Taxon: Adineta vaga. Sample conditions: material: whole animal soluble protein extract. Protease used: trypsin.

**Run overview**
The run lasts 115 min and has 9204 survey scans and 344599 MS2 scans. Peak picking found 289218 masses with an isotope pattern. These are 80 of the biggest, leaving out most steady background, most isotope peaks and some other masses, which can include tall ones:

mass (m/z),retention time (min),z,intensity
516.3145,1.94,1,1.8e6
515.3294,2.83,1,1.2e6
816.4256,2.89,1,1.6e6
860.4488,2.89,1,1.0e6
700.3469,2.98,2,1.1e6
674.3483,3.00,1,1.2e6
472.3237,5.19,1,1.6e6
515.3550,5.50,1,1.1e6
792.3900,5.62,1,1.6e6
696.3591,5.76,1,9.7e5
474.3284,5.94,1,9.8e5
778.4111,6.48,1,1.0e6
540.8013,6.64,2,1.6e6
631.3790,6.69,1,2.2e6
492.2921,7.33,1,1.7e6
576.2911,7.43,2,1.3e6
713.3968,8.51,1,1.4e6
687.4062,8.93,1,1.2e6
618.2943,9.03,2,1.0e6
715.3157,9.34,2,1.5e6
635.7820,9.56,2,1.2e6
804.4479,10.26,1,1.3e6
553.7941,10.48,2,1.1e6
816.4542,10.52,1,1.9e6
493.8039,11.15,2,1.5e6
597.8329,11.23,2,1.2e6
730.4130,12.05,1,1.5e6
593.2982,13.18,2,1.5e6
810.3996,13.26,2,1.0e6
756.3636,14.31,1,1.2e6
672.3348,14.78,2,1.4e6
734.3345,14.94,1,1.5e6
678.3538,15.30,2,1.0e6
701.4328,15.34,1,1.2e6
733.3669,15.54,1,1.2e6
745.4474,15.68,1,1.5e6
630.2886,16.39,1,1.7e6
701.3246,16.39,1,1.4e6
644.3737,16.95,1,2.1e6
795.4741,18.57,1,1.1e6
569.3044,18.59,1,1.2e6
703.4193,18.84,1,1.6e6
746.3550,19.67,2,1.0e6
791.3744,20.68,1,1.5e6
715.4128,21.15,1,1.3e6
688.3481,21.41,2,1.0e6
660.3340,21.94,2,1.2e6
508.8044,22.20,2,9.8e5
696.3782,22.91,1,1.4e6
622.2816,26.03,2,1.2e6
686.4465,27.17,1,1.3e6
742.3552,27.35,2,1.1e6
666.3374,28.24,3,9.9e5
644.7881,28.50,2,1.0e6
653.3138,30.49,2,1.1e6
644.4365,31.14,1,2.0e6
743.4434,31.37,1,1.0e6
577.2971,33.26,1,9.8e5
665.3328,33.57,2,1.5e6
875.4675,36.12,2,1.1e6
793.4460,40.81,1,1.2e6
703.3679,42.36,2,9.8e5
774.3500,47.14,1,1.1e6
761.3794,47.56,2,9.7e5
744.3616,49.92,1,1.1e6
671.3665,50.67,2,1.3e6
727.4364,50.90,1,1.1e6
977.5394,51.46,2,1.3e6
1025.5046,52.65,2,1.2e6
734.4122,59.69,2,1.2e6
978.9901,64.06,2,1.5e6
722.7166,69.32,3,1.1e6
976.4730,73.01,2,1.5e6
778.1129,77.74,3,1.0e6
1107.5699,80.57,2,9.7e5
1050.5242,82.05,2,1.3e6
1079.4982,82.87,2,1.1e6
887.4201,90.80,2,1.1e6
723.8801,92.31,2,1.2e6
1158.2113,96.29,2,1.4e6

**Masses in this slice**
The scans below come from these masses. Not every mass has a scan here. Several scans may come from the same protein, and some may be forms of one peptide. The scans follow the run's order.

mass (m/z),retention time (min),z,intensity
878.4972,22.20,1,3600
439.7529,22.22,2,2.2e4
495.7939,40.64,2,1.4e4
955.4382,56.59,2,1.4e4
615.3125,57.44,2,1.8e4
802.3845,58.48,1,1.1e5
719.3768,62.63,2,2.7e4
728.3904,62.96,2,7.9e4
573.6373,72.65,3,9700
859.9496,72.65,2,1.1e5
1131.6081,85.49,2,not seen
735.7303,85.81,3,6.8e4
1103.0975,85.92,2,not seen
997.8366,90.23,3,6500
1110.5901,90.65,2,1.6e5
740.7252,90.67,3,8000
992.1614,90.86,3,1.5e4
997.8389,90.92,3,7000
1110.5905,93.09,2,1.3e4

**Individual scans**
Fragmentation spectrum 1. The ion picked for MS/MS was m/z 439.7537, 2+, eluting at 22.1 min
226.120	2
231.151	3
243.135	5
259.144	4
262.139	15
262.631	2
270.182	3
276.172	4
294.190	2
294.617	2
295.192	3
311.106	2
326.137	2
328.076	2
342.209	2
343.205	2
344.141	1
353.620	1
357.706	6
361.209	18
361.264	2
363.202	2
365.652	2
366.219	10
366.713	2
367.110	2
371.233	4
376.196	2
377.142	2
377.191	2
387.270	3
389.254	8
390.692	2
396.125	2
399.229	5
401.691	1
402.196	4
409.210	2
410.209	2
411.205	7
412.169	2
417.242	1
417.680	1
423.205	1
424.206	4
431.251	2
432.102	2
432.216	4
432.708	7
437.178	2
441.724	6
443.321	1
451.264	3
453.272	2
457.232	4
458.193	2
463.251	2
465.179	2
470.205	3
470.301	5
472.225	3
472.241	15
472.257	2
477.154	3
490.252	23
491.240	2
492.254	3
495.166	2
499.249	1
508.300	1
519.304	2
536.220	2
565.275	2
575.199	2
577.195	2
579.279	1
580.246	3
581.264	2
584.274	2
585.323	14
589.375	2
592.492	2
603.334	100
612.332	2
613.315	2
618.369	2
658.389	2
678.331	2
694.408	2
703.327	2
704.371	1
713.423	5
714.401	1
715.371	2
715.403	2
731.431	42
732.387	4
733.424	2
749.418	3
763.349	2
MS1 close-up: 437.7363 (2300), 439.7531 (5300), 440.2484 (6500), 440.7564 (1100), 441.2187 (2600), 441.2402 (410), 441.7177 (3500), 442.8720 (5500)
Proposed peptide: FKIEVDK [confident, 99%]
From: Tr-type G domain-containing protein (IZO911_LOCUS27086, A0A814UJL4, Adineta steineri)
Fragment assignments: {"262.139": "y2", "361.209": "y3", "490.252": "y4", "603.334": "y5", "731.431": "y6", "366.219": "y6++", "276.172": "b2", "389.254": "b3", "732.387": "b6", "472.241": "y4-H2O", "585.323": "y5-H2O", "713.423": "y6-H2O", "714.401": "y6-NH3", "357.706": "y6-NH3++", "259.144": "b2-NH3", "715.371": "b6-NH3", "361.264": "a3", "243.135": "internal IE", "457.232": "internal IEVD", "470.301": "internal KIEV"}

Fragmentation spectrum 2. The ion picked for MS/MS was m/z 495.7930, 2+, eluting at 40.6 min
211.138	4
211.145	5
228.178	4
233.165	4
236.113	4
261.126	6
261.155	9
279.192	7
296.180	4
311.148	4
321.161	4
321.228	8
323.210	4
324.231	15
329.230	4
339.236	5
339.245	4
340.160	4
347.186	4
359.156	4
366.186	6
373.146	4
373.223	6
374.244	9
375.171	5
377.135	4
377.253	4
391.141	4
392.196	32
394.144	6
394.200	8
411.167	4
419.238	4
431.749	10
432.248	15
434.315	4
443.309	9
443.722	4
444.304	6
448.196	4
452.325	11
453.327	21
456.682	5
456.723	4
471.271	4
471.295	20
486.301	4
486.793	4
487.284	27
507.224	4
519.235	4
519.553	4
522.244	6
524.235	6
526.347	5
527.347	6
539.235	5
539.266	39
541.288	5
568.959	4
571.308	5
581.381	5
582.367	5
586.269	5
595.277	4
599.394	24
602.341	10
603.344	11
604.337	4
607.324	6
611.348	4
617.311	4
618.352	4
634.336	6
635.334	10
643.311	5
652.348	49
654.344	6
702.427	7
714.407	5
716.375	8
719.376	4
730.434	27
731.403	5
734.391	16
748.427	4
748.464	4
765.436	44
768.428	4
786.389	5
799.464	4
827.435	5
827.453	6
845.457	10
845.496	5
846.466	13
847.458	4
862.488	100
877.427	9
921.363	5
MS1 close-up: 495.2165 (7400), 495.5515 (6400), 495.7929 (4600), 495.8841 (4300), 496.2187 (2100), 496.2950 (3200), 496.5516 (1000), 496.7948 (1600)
Proposed peptide: KPILFMNK [confident, 99%]
From: Tr-type G domain-containing protein (IZO911_LOCUS27086, A0A814UJL4, Adineta steineri)
Fragment assignments: {"261.155": "y2", "392.196": "y3", "539.266": "y4", "652.348": "y5", "765.436": "y6", "862.488": "y7", "431.749": "y7++", "339.236": "b3", "452.325": "b4", "599.394": "b5", "730.434": "b6", "375.171": "y3-NH3", "522.244": "y4-NH3", "845.457": "y7-NH3", "321.228": "b3-H2O", "434.315": "b4-H2O", "581.381": "b5-H2O", "582.367": "b5-NH3", "827.453": "b7-NH3", "486.793": "prec-H2O++", "487.284": "prec-NH3++", "211.145": "internal PI", "324.231": "internal PIL", "374.244": "internal ILF", "471.295": "internal PILF", "602.341": "internal PILFM"}

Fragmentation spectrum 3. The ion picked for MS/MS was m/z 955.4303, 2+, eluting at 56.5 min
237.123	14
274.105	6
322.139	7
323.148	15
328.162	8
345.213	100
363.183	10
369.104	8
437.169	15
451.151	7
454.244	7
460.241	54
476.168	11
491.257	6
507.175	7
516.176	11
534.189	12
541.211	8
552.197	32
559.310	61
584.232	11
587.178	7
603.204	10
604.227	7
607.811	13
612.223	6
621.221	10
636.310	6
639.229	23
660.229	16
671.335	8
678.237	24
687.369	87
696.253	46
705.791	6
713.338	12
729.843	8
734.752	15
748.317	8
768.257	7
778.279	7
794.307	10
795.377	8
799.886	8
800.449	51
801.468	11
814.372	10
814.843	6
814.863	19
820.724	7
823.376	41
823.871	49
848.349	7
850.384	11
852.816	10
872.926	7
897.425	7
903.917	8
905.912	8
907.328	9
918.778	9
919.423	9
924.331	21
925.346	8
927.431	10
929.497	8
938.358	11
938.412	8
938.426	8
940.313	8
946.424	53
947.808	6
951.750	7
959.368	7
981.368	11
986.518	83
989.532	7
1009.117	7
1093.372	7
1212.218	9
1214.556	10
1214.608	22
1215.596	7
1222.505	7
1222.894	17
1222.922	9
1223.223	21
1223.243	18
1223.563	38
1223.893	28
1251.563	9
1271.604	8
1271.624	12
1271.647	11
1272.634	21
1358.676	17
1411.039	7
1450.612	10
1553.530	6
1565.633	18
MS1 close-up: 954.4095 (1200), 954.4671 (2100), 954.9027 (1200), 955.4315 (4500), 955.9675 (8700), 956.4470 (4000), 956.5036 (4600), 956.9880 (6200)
Proposed peptide: TYGDDSGPMGELQVDPTK [confident, 99%]
From: Tr-type G domain-containing protein (IZO911_LOCUS27086, A0A814UJL4, Adineta steineri)
Fragment assignments: {"345.213": "y3", "460.241": "y4", "559.310": "y5", "687.369": "y6", "800.449": "y7", "929.497": "y8", "986.518": "y9", "1214.608": "y11", "607.811": "y11++", "1271.624": "y12", "636.310": "y12++", "1358.676": "y13", "823.376": "y16++", "322.139": "b3", "437.169": "b4", "552.197": "b5", "639.229": "b6", "696.253": "b7", "924.331": "b9", "981.368": "b10", "1450.612": "b14", "1565.633": "b15", "671.335": "y13-NH3++", "814.372": "y16-H2O++", "814.863": "y16-NH3++", "534.189": "b5-H2O", "621.221": "b6-H2O", "678.237": "b7-H2O", "237.123": "a2", "946.424": "prec-H2O++", "451.151": "internal YGDD", "823.871": "y16++ isotope"}

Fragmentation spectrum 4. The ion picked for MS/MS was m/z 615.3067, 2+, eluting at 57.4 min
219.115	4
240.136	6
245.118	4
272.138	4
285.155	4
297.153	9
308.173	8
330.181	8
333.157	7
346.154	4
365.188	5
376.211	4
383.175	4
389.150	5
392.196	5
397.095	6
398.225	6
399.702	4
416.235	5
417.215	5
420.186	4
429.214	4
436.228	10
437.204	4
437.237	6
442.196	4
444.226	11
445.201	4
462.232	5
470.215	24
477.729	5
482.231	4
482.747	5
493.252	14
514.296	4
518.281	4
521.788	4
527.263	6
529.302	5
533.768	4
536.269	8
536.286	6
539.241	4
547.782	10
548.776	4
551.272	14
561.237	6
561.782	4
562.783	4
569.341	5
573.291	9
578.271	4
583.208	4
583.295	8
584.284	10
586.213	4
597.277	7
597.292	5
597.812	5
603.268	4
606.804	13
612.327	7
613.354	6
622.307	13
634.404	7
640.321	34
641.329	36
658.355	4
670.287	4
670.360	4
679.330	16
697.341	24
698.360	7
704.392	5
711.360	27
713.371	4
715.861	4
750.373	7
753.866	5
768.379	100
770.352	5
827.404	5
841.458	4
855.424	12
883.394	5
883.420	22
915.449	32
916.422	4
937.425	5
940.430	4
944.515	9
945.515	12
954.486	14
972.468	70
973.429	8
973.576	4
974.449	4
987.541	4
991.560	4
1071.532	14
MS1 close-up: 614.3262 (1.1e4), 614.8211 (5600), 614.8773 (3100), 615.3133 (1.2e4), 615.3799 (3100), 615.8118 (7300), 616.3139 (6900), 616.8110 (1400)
Proposed peptide: GTVGFGAGLHGWA [confident, 99%]
From: Tr-type G domain-containing protein (IZO911_LOCUS27086, A0A814UJL4, Adineta steineri)
Fragment assignments: {"333.157": "y3", "470.215": "y4", "583.295": "y5", "640.321": "y6", "711.360": "y7", "768.379": "y8", "915.449": "y9", "972.468": "y10", "1071.532": "y11", "536.269": "y11++", "462.232": "b5", "954.486": "b11", "240.136": "b3-H2O", "297.153": "b4-H2O", "444.226": "b5-H2O", "561.782": "b12-H2O++", "606.804": "prec-NH3++", "308.173": "internal GLH"}

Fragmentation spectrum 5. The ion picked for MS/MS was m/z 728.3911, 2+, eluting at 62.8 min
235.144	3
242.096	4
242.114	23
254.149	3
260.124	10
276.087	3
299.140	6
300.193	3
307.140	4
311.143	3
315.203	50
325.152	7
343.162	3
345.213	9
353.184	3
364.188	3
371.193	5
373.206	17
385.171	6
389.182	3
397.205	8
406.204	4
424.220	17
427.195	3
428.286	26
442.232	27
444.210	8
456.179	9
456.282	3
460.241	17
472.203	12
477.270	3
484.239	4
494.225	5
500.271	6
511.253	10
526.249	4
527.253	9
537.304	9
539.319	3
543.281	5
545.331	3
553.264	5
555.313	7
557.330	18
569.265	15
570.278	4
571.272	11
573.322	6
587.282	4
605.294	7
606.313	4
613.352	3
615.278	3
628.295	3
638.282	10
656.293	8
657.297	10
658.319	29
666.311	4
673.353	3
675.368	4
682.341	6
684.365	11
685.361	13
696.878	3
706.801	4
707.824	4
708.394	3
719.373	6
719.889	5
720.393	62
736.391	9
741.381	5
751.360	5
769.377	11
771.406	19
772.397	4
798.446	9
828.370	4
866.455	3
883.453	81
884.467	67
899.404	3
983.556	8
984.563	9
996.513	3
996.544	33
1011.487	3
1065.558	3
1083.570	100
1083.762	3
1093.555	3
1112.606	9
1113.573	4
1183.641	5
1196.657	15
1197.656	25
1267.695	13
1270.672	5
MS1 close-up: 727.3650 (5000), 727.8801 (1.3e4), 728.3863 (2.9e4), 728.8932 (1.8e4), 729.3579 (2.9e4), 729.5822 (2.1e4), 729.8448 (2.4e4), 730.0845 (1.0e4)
Proposed peptide: STAISLYYELPAK [confident, 99%]
From: Tr-type G domain-containing protein (IZO911_LOCUS27086, A0A814UJL4, Adineta steineri)
Fragment assignments: {"315.203": "y3", "428.286": "y4", "557.330": "y5", "720.393": "y6", "883.453": "y7", "442.232": "y7++", "996.544": "y8", "1083.570": "y9", "1196.657": "y10", "1267.695": "y11", "260.124": "b3", "373.206": "b4", "460.241": "b5", "573.322": "b6", "736.391": "b7", "539.319": "y5-H2O", "1065.558": "y9-H2O", "242.114": "b3-H2O", "555.313": "b6-H2O", "345.213": "a4", "545.331": "a6", "708.394": "a7", "364.188": "internal SLY", "456.179": "internal YYE", "477.270": "internal ISLY", "527.253": "internal SLYY", "569.265": "internal LYYE"}

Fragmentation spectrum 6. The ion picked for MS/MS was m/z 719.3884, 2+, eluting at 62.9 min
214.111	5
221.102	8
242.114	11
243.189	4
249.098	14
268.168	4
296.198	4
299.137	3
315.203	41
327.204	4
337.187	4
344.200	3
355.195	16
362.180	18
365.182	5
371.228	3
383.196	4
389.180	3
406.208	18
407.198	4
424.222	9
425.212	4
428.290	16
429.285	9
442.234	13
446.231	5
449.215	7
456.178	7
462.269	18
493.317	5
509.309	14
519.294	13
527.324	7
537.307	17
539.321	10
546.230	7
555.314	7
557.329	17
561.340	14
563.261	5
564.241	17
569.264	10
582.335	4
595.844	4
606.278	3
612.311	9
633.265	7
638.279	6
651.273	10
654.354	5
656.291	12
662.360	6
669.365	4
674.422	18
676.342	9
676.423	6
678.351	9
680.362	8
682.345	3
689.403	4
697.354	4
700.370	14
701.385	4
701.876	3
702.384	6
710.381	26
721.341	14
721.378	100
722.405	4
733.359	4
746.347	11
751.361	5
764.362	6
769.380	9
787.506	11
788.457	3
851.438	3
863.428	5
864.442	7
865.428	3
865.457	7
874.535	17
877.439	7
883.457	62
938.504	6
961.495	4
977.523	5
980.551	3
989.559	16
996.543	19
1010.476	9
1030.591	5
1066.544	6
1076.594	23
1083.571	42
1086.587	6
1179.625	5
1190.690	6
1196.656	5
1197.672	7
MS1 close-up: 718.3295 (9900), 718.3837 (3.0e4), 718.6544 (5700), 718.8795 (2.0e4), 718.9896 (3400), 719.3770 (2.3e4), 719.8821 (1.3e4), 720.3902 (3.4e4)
Against scan 5, the neutral mass is about 18.01 Da lighter. The peaks in common include scan 5's y3, y4, y5, y7, y8, y9 and y10. Moved by the same mass: that scan's b3 to 242.114, b4 to 355.195, b5 to 442.234, b6 to 555.314.
Proposed peptide: ST(-h2o)AISLYYELPAK [possible, 50%]; alternatively S(-h2o)TAISLYYELPAK [possible, 40%]
Same sequence; the site is what is uncertain.
From: Tr-type G domain-containing protein (IZO911_LOCUS27086, A0A814UJL4, Adineta steineri)
Fragment assignments for the first candidate: {"315.203": "y3", "428.290": "y4", "557.329": "y5", "883.457": "y7", "996.543": "y8", "1083.571": "y9", "1196.656": "y10", "242.114": "b3", "355.195": "b4", "442.234": "b5", "555.314": "b6", "1010.476": "b9", "539.321": "y5-H2O", "702.384": "y6-H2O", "1066.544": "y9-NH3", "1179.625": "y10-NH3", "337.187": "b4-H2O", "424.222": "b5-H2O", "537.307": "b6-H2O", "700.370": "b7-H2O", "863.428": "b8-H2O", "327.204": "a4", "710.381": "prec-H2O++", "456.178": "internal YYE", "569.264": "internal LYYE"}

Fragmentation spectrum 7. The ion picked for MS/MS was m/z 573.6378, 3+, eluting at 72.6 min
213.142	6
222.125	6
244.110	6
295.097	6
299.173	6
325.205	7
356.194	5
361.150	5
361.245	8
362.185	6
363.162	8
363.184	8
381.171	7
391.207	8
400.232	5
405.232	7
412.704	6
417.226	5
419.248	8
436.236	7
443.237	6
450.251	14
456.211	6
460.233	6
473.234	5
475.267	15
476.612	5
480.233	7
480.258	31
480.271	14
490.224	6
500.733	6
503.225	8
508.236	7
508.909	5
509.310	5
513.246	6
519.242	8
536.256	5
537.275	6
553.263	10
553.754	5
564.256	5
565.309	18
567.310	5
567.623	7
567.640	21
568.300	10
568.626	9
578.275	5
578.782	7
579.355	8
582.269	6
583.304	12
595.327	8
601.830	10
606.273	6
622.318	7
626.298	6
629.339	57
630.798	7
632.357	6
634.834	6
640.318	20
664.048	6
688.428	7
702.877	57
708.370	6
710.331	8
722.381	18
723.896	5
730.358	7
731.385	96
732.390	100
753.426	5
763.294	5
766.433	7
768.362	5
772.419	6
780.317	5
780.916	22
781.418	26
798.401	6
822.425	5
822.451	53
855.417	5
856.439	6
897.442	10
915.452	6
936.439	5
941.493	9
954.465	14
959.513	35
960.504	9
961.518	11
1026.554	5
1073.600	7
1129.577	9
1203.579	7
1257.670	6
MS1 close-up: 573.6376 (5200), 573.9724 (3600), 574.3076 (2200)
Compared with scan 4, this peptide measures about 489.29 Da heavier. The peaks in common include scan 4's b11. Moved by the same mass, divided by the ion's charge: scan 4's y3 to 822.451 (y7 here), y4 to 959.513 (y8 here), y8 to 1257.670 (y12 here), y11++ to 780.916 (y15++ here).
Proposed peptide: GTVGFGAGLHGWAFTLK [confident, 99%]
From: Tr-type G domain-containing protein (IZO911_LOCUS27086, A0A814UJL4, Adineta steineri)
Fragment assignments: {"361.245": "y3", "579.355": "y5", "822.451": "y7", "959.513": "y8", "480.258": "y8++", "565.309": "y10++", "1257.670": "y12", "629.339": "y12++", "702.877": "y13++", "731.385": "y14++", "780.916": "y15++", "897.442": "b10", "954.465": "b11", "730.358": "b15++", "941.493": "y8-H2O", "722.381": "y14-H2O++", "822.425": "y16-H2O++", "567.640": "prec-H2O+++", "299.173": "internal GAGL", "781.418": "y15++ isotope"}

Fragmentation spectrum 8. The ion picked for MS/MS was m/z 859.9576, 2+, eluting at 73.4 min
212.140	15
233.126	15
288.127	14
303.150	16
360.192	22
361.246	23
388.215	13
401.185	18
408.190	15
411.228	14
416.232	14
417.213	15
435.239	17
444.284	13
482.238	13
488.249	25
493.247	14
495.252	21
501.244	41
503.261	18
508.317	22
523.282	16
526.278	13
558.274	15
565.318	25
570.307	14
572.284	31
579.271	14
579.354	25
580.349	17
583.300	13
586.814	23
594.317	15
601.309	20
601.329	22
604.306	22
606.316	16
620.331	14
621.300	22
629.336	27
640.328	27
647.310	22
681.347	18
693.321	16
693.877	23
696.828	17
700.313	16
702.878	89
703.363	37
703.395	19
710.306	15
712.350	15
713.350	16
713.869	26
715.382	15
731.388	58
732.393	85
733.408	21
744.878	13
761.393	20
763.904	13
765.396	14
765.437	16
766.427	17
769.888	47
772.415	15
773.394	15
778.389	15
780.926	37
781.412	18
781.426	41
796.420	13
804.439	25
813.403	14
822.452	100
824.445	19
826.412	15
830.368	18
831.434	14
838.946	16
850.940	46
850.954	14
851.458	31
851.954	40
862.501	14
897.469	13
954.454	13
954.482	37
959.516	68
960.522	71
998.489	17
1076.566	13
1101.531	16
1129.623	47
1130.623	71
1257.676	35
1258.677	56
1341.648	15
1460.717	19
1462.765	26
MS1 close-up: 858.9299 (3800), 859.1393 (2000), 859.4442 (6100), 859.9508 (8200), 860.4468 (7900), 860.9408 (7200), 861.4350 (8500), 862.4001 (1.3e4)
Same neutral mass as scan 7, in a different charge state. Shared peaks include scan 7's y7, y8, y10++, y12, y12++, y13++, y14++ and y15++.
Proposed peptide: GTVGFGAGLHGWAFTLK [confident, 99%]
From: Tr-type G domain-containing protein (IZO911_LOCUS27086, A0A814UJL4, Adineta steineri)
Fragment assignments: {"361.246": "y3", "508.317": "y4", "579.354": "y5", "765.437": "y6", "822.452": "y7", "959.516": "y8", "1129.623": "y10", "565.318": "y10++", "1257.676": "y12", "629.336": "y12++", "702.878": "y13++", "731.388": "y14++", "780.926": "y15++", "831.434": "y16++", "647.310": "b8", "897.469": "b10", "954.482": "b11", "804.439": "y7-H2O", "620.331": "y12-H2O++", "693.877": "y13-H2O++", "772.415": "y15-NH3++", "501.244": "b6-H2O", "572.284": "b7-H2O", "850.954": "prec-H2O++", "781.426": "y15++ isotope", "960.522": "y8 isotope"}

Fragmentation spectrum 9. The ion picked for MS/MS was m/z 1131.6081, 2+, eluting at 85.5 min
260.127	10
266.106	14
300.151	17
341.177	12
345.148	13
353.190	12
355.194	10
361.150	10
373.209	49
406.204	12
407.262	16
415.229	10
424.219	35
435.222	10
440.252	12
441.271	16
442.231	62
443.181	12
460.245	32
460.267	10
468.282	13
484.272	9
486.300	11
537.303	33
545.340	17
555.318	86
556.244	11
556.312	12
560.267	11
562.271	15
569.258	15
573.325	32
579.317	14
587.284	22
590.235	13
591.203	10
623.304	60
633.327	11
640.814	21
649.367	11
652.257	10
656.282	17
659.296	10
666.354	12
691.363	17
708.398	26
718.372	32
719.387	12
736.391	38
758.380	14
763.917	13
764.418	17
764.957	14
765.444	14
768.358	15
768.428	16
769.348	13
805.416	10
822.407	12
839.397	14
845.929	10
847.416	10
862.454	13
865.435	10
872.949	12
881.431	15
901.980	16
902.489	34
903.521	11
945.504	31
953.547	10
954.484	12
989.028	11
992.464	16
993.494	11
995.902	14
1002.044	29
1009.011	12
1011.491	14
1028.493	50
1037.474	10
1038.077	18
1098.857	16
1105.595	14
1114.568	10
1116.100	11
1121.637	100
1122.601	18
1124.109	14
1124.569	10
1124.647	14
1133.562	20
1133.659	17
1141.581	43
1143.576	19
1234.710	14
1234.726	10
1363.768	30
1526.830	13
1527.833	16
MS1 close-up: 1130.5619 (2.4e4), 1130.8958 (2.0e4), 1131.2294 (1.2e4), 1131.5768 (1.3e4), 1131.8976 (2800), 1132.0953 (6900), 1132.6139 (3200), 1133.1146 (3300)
Relative to scan 5, this peptide measures about 806.43 Da heavier. Recurring here: scan 5's b3, b4, b5, b6 and b7. Shifted by that mass: that scan's y3 to 1121.637 (y9 here), y4 to 1234.726 (y10 here), y5 to 1363.768 (y11 here), y6 to 1526.830 (y12 here).
Proposed peptide: STAISLYYELPAK(cam)DFVFIK [likely, 75%]
From: Tr-type G domain-containing protein (IZO911_LOCUS27086, A0A814UJL4, Adineta steineri), if the peptide is right
Fragment assignments: {"407.262": "y3", "768.428": "y6", "953.547": "y7", "1121.637": "y9", "1234.726": "y10", "1363.768": "y11", "1526.830": "y12", "763.917": "y12++", "901.980": "y14++", "945.504": "y15++", "1002.044": "y16++", "260.127": "b3", "373.209": "b4", "460.245": "b5", "573.325": "b6", "736.391": "b7", "1028.493": "b9", "1141.581": "b10", "805.416": "b14++", "355.194": "b4-H2O", "442.231": "b5-H2O", "555.318": "b6-H2O", "718.372": "b7-H2O", "881.431": "b8-H2O", "993.494": "b17-NH3++", "708.398": "a7", "1122.601": "prec-H2O++", "569.258": "internal LYYE", "764.418": "y12++ isotope", "902.489": "y14++ isotope", "1527.833": "y12 isotope"}

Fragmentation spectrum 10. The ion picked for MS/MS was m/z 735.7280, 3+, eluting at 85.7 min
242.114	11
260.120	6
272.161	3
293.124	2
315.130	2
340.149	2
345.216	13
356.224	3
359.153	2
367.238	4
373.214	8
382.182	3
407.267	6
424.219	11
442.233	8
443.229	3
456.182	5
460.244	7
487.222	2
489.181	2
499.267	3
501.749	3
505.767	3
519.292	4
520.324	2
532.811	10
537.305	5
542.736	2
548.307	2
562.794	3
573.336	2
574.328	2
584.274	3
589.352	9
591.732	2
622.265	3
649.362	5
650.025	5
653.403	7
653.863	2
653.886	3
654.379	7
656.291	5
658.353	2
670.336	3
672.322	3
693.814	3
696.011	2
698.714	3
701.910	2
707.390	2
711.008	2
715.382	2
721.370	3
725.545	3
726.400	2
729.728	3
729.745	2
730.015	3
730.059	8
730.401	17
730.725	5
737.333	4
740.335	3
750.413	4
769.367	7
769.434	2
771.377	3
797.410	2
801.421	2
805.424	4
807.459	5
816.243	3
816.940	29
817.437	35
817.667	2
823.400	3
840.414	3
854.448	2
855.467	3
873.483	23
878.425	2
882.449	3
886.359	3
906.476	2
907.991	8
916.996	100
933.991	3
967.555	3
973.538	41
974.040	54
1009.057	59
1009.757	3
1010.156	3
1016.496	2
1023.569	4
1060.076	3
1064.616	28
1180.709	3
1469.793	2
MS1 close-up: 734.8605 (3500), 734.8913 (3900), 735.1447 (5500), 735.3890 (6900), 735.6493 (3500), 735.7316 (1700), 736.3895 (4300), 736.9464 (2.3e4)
Relative to scan 5, this peptide measures about 749.39 Da heavier. Shared peaks include that scan's b3, b4, b5 and b6. Moved by the same mass, divided by the ion's charge: scan 5's y3 to 1064.616 (y9 here), y6 to 1469.793 (y12 here), y7++ to 816.940 (y13++ here).
Proposed peptide: STAISLYYELPAKDFVFIK [probable, 90%]
From: Tr-type G domain-containing protein (IZO911_LOCUS27086, A0A814UJL4, Adineta steineri)
Fragment assignments: {"407.267": "y3", "653.403": "y5", "967.555": "y8", "1064.616": "y9", "532.811": "y9++", "589.352": "y10++", "653.863": "y11++", "1469.793": "y12", "816.940": "y13++", "873.483": "y14++", "916.996": "y15++", "973.538": "y16++", "649.362": "y16+++", "1009.057": "y17++", "260.120": "b3", "373.214": "b4", "460.244": "b5", "573.336": "b6", "750.413": "y6-H2O", "726.400": "y12-H2O++", "907.991": "y15-H2O++", "242.114": "b3-H2O", "442.233": "b5-H2O", "345.216": "a4", "729.728": "prec-H2O+++", "730.059": "prec-NH3+++", "272.161": "internal AIS", "658.353": "internal PAKDFV", "817.437": "y13++ isotope", "974.040": "y16++ isotope"}

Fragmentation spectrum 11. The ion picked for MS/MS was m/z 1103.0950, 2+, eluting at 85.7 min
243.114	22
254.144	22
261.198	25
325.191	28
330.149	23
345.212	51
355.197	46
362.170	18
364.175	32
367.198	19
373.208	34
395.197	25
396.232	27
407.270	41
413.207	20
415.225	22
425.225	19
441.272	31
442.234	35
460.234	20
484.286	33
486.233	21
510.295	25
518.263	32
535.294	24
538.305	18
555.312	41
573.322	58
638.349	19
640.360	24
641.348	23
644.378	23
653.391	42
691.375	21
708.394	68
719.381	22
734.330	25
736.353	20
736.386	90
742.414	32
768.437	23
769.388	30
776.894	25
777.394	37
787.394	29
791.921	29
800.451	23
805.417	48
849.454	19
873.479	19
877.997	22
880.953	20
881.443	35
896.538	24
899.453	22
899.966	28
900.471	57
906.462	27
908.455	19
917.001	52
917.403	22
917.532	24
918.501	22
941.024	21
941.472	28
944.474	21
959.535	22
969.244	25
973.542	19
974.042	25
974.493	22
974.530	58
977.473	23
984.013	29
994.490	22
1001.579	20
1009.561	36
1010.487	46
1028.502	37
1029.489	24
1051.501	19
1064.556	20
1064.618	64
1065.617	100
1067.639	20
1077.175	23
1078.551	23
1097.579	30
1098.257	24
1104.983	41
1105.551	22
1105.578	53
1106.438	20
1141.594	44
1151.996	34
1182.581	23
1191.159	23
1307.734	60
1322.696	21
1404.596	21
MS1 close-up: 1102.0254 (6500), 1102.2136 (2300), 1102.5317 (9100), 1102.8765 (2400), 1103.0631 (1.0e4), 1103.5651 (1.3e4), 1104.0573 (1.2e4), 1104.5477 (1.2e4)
Same neutral mass as scan 10, in a different charge state and at about the same time. Shared peaks include scan 10's b5, b6, y3, y5, y9, y14++, y15++ and y16++.
Proposed peptide: STAISLYYELPAKDFVFIK [confident, 99%]
From: Tr-type G domain-containing protein (IZO911_LOCUS27086, A0A814UJL4, Adineta steineri)
Fragment assignments: {"407.270": "y3", "653.391": "y5", "768.437": "y6", "896.538": "y7", "1064.618": "y9", "873.479": "y14++", "917.001": "y15++", "973.542": "y16++", "373.208": "b4", "460.234": "b5", "573.322": "b6", "736.386": "b7", "899.453": "b8", "1028.502": "b9", "1141.594": "b10", "719.381": "b13++", "776.894": "b14++", "899.966": "b16++", "355.197": "b4-H2O", "442.234": "b5-H2O", "555.312": "b6-H2O", "881.443": "b8-H2O", "1010.487": "b9-H2O", "345.212": "a4", "708.394": "a7", "362.170": "internal DFV", "777.394": "b14++ isotope", "900.471": "b16++ isotope", "974.042": "y16++ isotope"}

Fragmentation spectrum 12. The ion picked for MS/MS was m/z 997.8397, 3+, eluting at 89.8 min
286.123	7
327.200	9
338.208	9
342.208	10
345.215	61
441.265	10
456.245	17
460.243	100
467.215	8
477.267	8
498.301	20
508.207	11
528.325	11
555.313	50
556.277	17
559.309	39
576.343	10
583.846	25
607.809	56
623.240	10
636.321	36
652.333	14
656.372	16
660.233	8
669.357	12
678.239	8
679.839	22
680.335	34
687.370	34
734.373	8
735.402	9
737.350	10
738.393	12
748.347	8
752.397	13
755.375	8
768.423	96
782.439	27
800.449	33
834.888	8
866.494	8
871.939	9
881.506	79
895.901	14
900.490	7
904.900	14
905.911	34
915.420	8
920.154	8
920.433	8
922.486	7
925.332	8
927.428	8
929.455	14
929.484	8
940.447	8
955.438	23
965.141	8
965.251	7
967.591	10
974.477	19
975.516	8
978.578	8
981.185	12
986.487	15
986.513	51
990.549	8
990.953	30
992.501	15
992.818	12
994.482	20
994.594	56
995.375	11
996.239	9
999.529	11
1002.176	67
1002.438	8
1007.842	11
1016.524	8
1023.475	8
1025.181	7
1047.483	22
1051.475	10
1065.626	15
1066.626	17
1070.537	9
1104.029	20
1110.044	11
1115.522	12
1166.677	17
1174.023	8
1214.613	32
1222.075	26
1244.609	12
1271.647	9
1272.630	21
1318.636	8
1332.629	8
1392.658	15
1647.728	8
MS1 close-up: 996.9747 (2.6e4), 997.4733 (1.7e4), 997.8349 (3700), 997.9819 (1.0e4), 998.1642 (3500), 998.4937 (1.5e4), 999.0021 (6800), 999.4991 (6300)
Proposed peptide: IVENVNVIIATYGDDSGPM(ox)GELQVDPTK with an M+1 precursor [likely, 70%]; alternatively IVENVNVIIATYGDDSGP(ox)MGELQVDPTK with an M+1 precursor [unlikely, 20%]
Same sequence; the site is what is uncertain.
From: Tr-type G domain-containing protein (IZO911_LOCUS27086, A0A814UJL4, Adineta steineri)
Fragment assignments for the first candidate: {"345.215": "y3", "460.243": "y4", "559.309": "y5", "687.370": "y6", "800.449": "y7", "929.484": "y8", "986.513": "y9", "342.208": "b3", "456.245": "b4", "555.313": "b5", "669.357": "b6", "768.423": "b7", "881.506": "b8", "994.594": "b9", "1065.626": "b10", "1166.677": "b11", "327.200": "y3-H2O", "782.439": "y7-H2O", "1115.522": "y10-H2O", "652.333": "b6-NH3", "1066.626": "b10 isotope"}

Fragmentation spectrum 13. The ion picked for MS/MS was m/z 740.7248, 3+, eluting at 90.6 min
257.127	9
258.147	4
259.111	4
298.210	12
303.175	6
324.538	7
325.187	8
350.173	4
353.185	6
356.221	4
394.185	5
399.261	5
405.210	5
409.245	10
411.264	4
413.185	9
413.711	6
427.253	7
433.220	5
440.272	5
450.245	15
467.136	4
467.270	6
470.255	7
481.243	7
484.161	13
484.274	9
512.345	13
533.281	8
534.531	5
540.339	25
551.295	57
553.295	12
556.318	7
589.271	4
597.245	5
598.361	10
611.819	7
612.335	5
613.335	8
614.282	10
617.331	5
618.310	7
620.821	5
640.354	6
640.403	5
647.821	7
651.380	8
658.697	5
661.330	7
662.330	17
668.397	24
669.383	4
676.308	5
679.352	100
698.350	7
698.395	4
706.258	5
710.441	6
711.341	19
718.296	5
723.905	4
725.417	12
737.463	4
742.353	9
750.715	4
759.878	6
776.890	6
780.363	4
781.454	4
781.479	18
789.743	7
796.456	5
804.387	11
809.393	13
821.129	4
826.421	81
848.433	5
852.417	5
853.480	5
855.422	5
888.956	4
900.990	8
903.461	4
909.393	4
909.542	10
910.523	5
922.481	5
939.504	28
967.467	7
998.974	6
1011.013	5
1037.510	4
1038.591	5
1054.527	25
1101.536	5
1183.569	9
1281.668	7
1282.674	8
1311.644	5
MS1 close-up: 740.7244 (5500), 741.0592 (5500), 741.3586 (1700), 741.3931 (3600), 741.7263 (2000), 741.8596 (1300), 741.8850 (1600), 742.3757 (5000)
Proposed peptide: ALLELQLQQEDLFQTFQR [confident, 99%]
From: Tr-type G domain-containing protein (IZO911_LOCUS27086, A0A814UJL4, Adineta steineri)
Fragment assignments: {"303.175": "y2", "450.245": "y3", "551.295": "y4", "679.352": "y5", "826.421": "y6", "413.711": "y6++", "939.504": "y7", "470.255": "y7++", "1054.527": "y8", "1183.569": "y9", "1311.644": "y10", "776.890": "y12++", "298.210": "b3", "427.253": "b4", "540.339": "b5", "668.397": "b6", "781.479": "b7", "909.542": "b8", "1281.668": "b11", "433.220": "y3-NH3", "533.281": "y4-H2O", "662.330": "y5-NH3", "809.393": "y6-NH3", "922.481": "y7-NH3", "1037.510": "y8-NH3", "711.341": "y11-H2O++", "888.956": "y14-NH3++", "409.245": "b4-H2O", "399.261": "a4", "512.345": "a5", "640.403": "a6", "257.127": "internal QQ", "484.274": "internal LELQ", "1282.674": "b11 isotope"}

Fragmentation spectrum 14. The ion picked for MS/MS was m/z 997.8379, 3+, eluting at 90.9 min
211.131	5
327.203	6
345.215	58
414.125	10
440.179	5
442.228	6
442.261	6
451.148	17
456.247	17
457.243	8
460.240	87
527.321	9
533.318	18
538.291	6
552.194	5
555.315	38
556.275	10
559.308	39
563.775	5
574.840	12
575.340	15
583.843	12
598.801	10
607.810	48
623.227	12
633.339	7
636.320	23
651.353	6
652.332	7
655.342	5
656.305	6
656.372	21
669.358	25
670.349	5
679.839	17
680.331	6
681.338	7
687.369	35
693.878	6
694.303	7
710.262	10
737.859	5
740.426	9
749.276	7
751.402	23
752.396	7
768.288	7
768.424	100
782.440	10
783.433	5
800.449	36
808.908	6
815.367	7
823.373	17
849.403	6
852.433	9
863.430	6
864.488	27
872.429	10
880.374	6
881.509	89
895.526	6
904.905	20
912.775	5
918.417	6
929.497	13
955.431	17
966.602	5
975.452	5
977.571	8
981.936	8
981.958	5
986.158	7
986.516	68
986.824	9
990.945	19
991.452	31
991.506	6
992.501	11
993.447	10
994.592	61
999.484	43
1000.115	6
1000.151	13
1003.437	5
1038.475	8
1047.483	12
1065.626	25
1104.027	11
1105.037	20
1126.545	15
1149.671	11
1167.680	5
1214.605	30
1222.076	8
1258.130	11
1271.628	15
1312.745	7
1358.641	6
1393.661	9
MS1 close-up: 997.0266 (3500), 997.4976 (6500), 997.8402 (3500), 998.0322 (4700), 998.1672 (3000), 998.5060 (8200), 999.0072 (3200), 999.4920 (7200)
Proposed peptide: IVENVNVIIATYGDDSGPM(ox)GELQVDPTK with an M+1 precursor [likely, 75%]; alternatively IVENVNVIIATYGDDSGP(ox)MGELQVDPTK with an M+1 precursor [unlikely, 20%]
Same sequence; the site is what is uncertain.
From: Tr-type G domain-containing protein (IZO911_LOCUS27086, A0A814UJL4, Adineta steineri)
Fragment assignments for the first candidate: {"345.215": "y3", "460.240": "y4", "559.308": "y5", "687.369": "y6", "800.449": "y7", "929.497": "y8", "986.516": "y9", "456.247": "b4", "555.315": "b5", "669.358": "b6", "768.424": "b7", "881.509": "b8", "994.592": "b9", "1065.626": "b10", "327.203": "y3-H2O", "442.228": "y4-H2O", "670.349": "y6-NH3", "782.440": "y7-H2O", "783.433": "y7-NH3", "538.291": "b5-NH3", "651.353": "b6-H2O", "652.332": "b6-NH3", "751.402": "b7-NH3", "864.488": "b8-NH3", "977.571": "b9-NH3", "527.321": "a5", "740.426": "a7", "966.602": "a9", "451.148": "internal YGDD"}

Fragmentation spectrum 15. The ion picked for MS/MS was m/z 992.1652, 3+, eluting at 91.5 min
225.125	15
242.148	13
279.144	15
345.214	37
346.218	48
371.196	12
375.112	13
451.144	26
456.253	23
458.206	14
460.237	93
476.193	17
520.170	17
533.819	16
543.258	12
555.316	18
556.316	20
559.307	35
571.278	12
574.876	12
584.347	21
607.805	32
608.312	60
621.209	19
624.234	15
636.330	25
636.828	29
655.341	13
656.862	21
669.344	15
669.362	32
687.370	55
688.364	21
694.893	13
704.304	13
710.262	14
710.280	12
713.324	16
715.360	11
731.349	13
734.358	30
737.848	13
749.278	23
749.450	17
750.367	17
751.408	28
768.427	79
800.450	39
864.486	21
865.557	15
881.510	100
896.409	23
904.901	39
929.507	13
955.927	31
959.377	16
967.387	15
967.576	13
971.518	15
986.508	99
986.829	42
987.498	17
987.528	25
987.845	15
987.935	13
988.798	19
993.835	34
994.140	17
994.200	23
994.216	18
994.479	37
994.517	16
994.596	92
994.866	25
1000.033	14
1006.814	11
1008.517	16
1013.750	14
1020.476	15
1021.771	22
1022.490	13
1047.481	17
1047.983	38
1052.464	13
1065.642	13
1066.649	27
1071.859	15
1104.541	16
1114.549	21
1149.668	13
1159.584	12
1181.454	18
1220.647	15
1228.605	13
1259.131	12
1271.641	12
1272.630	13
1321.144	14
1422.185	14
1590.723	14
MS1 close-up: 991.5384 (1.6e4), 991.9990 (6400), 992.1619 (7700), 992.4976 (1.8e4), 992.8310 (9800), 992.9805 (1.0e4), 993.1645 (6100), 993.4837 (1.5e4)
Relative to scan 3, this peptide measures about 1064.63 Da heavier. The peaks in common include that scan's y4, y5, y6, y7, y8, y9, y11++ and y12.
Proposed peptide: IVENVNVIIATYGDDSGPMGELQVDPTK [confident, 99%]
From: Tr-type G domain-containing protein (IZO911_LOCUS27086, A0A814UJL4, Adineta steineri)
Fragment assignments: {"345.214": "y3", "460.237": "y4", "559.307": "y5", "687.370": "y6", "800.450": "y7", "929.507": "y8", "986.508": "y9", "607.805": "y11++", "1271.641": "y12", "636.330": "y12++", "904.901": "y17++", "1047.481": "y20++", "456.253": "b4", "555.316": "b5", "669.362": "b6", "768.427": "b7", "881.510": "b8", "994.596": "b9", "1065.642": "b10", "1422.185": "y27-H2O++", "751.408": "b7-NH3", "864.486": "b8-NH3", "1149.668": "b11-NH3", "371.196": "internal ELQ", "451.144": "internal YGDD", "636.828": "y12++ isotope", "1047.983": "y20++ isotope"}

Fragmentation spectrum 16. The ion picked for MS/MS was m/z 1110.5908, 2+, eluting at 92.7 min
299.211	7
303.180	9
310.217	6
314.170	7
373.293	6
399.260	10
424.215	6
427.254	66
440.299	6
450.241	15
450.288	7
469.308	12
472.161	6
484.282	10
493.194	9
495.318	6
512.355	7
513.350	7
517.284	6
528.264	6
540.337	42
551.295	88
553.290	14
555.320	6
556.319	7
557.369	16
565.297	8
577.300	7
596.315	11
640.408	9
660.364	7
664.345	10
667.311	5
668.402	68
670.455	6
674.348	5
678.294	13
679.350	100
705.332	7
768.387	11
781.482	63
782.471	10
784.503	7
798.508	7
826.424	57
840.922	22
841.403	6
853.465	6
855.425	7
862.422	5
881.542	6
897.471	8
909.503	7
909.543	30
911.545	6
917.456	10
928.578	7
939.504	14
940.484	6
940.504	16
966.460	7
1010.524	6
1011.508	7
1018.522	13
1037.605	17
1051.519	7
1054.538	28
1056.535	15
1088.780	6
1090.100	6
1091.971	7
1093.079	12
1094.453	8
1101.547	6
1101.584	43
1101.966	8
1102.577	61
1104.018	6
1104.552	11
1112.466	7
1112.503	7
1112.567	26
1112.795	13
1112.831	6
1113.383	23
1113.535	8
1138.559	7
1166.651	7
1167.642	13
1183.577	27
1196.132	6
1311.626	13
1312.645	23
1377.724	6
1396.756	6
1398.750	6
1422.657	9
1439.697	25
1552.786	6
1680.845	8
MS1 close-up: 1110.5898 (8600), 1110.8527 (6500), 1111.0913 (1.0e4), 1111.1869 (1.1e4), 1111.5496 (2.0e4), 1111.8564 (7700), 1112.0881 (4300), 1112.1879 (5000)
The same neutral mass as scan 13, at another charge, but 2 min later. Recurring here: that scan's y3, y4, y5, y6, y7, y8, y9 and y10.
Proposed peptide: ALLELQLQQEDLFQTFQR [confident, 99%]
From: Tr-type G domain-containing protein (IZO911_LOCUS27086, A0A814UJL4, Adineta steineri)
Fragment assignments: {"303.180": "y2", "450.241": "y3", "551.295": "y4", "679.350": "y5", "826.424": "y6", "939.504": "y7", "1054.538": "y8", "1183.577": "y9", "1311.626": "y10", "1439.697": "y11", "1552.786": "y12", "1680.845": "y13", "840.922": "y13++", "897.471": "y14++", "1018.522": "y16++", "427.254": "b4", "540.337": "b5", "668.402": "b6", "781.482": "b7", "909.543": "b8", "1037.605": "b9", "1166.651": "b10", "1422.657": "y11-NH3", "768.387": "y12-NH3++", "1377.724": "b12-NH3", "399.260": "a4", "640.408": "a6", "1101.584": "prec-H2O++", "940.504": "y7 isotope"}

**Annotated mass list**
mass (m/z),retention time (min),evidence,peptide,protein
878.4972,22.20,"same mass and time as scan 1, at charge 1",FKIEVDK,Tr-type G domain-containing protein (A0A814UJL4)
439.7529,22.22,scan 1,FKIEVDK,Tr-type G domain-containing protein (A0A814UJL4)
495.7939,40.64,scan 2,KPILFMNK,Tr-type G domain-containing protein (A0A814UJL4)
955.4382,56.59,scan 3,TYGDDSGPMGELQVDPTK,Tr-type G domain-containing protein (A0A814UJL4)
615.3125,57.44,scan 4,GTVGFGAGLHGWA,Tr-type G domain-containing protein (A0A814UJL4)
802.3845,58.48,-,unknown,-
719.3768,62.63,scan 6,ST(-h2o)AISLYYELPAK (site uncertain),Tr-type G domain-containing protein (A0A814UJL4)
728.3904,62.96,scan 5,STAISLYYELPAK,Tr-type G domain-containing protein (A0A814UJL4)
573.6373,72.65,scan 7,GTVGFGAGLHGWAFTLK,Tr-type G domain-containing protein (A0A814UJL4)
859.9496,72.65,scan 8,GTVGFGAGLHGWAFTLK,Tr-type G domain-containing protein (A0A814UJL4)
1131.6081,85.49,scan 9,STAISLYYELPAK(cam)DFVFIK (uncertain),"Tr-type G domain-containing protein (A0A814UJL4), if the peptide is right"
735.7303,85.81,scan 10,STAISLYYELPAKDFVFIK,Tr-type G domain-containing protein (A0A814UJL4)
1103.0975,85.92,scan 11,STAISLYYELPAKDFVFIK,Tr-type G domain-containing protein (A0A814UJL4)
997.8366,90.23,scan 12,IVENVNVIIATYGDDSGPM(ox)GELQVDPTK with an M+1 precursor (site uncertain),Tr-type G domain-containing protein (A0A814UJL4)
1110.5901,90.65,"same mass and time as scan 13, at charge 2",ALLELQLQQEDLFQTFQR,Tr-type G domain-containing protein (A0A814UJL4)
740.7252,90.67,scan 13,ALLELQLQQEDLFQTFQR,Tr-type G domain-containing protein (A0A814UJL4)
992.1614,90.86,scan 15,IVENVNVIIATYGDDSGPMGELQVDPTK,Tr-type G domain-containing protein (A0A814UJL4)
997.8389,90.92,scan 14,IVENVNVIIATYGDDSGPM(ox)GELQVDPTK with an M+1 precursor (site uncertain),Tr-type G domain-containing protein (A0A814UJL4)
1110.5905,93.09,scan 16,ALLELQLQQEDLFQTFQR,Tr-type G domain-containing protein (A0A814UJL4)

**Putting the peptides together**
- Scans 1, 2, 3, 4, 5, 6, 7, 8, 10, 11, 12, 13, 14, 15 and 16: 9 peptides of Tr-type G domain-containing protein (IZO911_LOCUS27086, A0A814UJL4, Adineta steineri). These scans cover residues 72-90, 154-161, 165-227 and 237-243 of its 845 residues. Scan 9 may belong here too.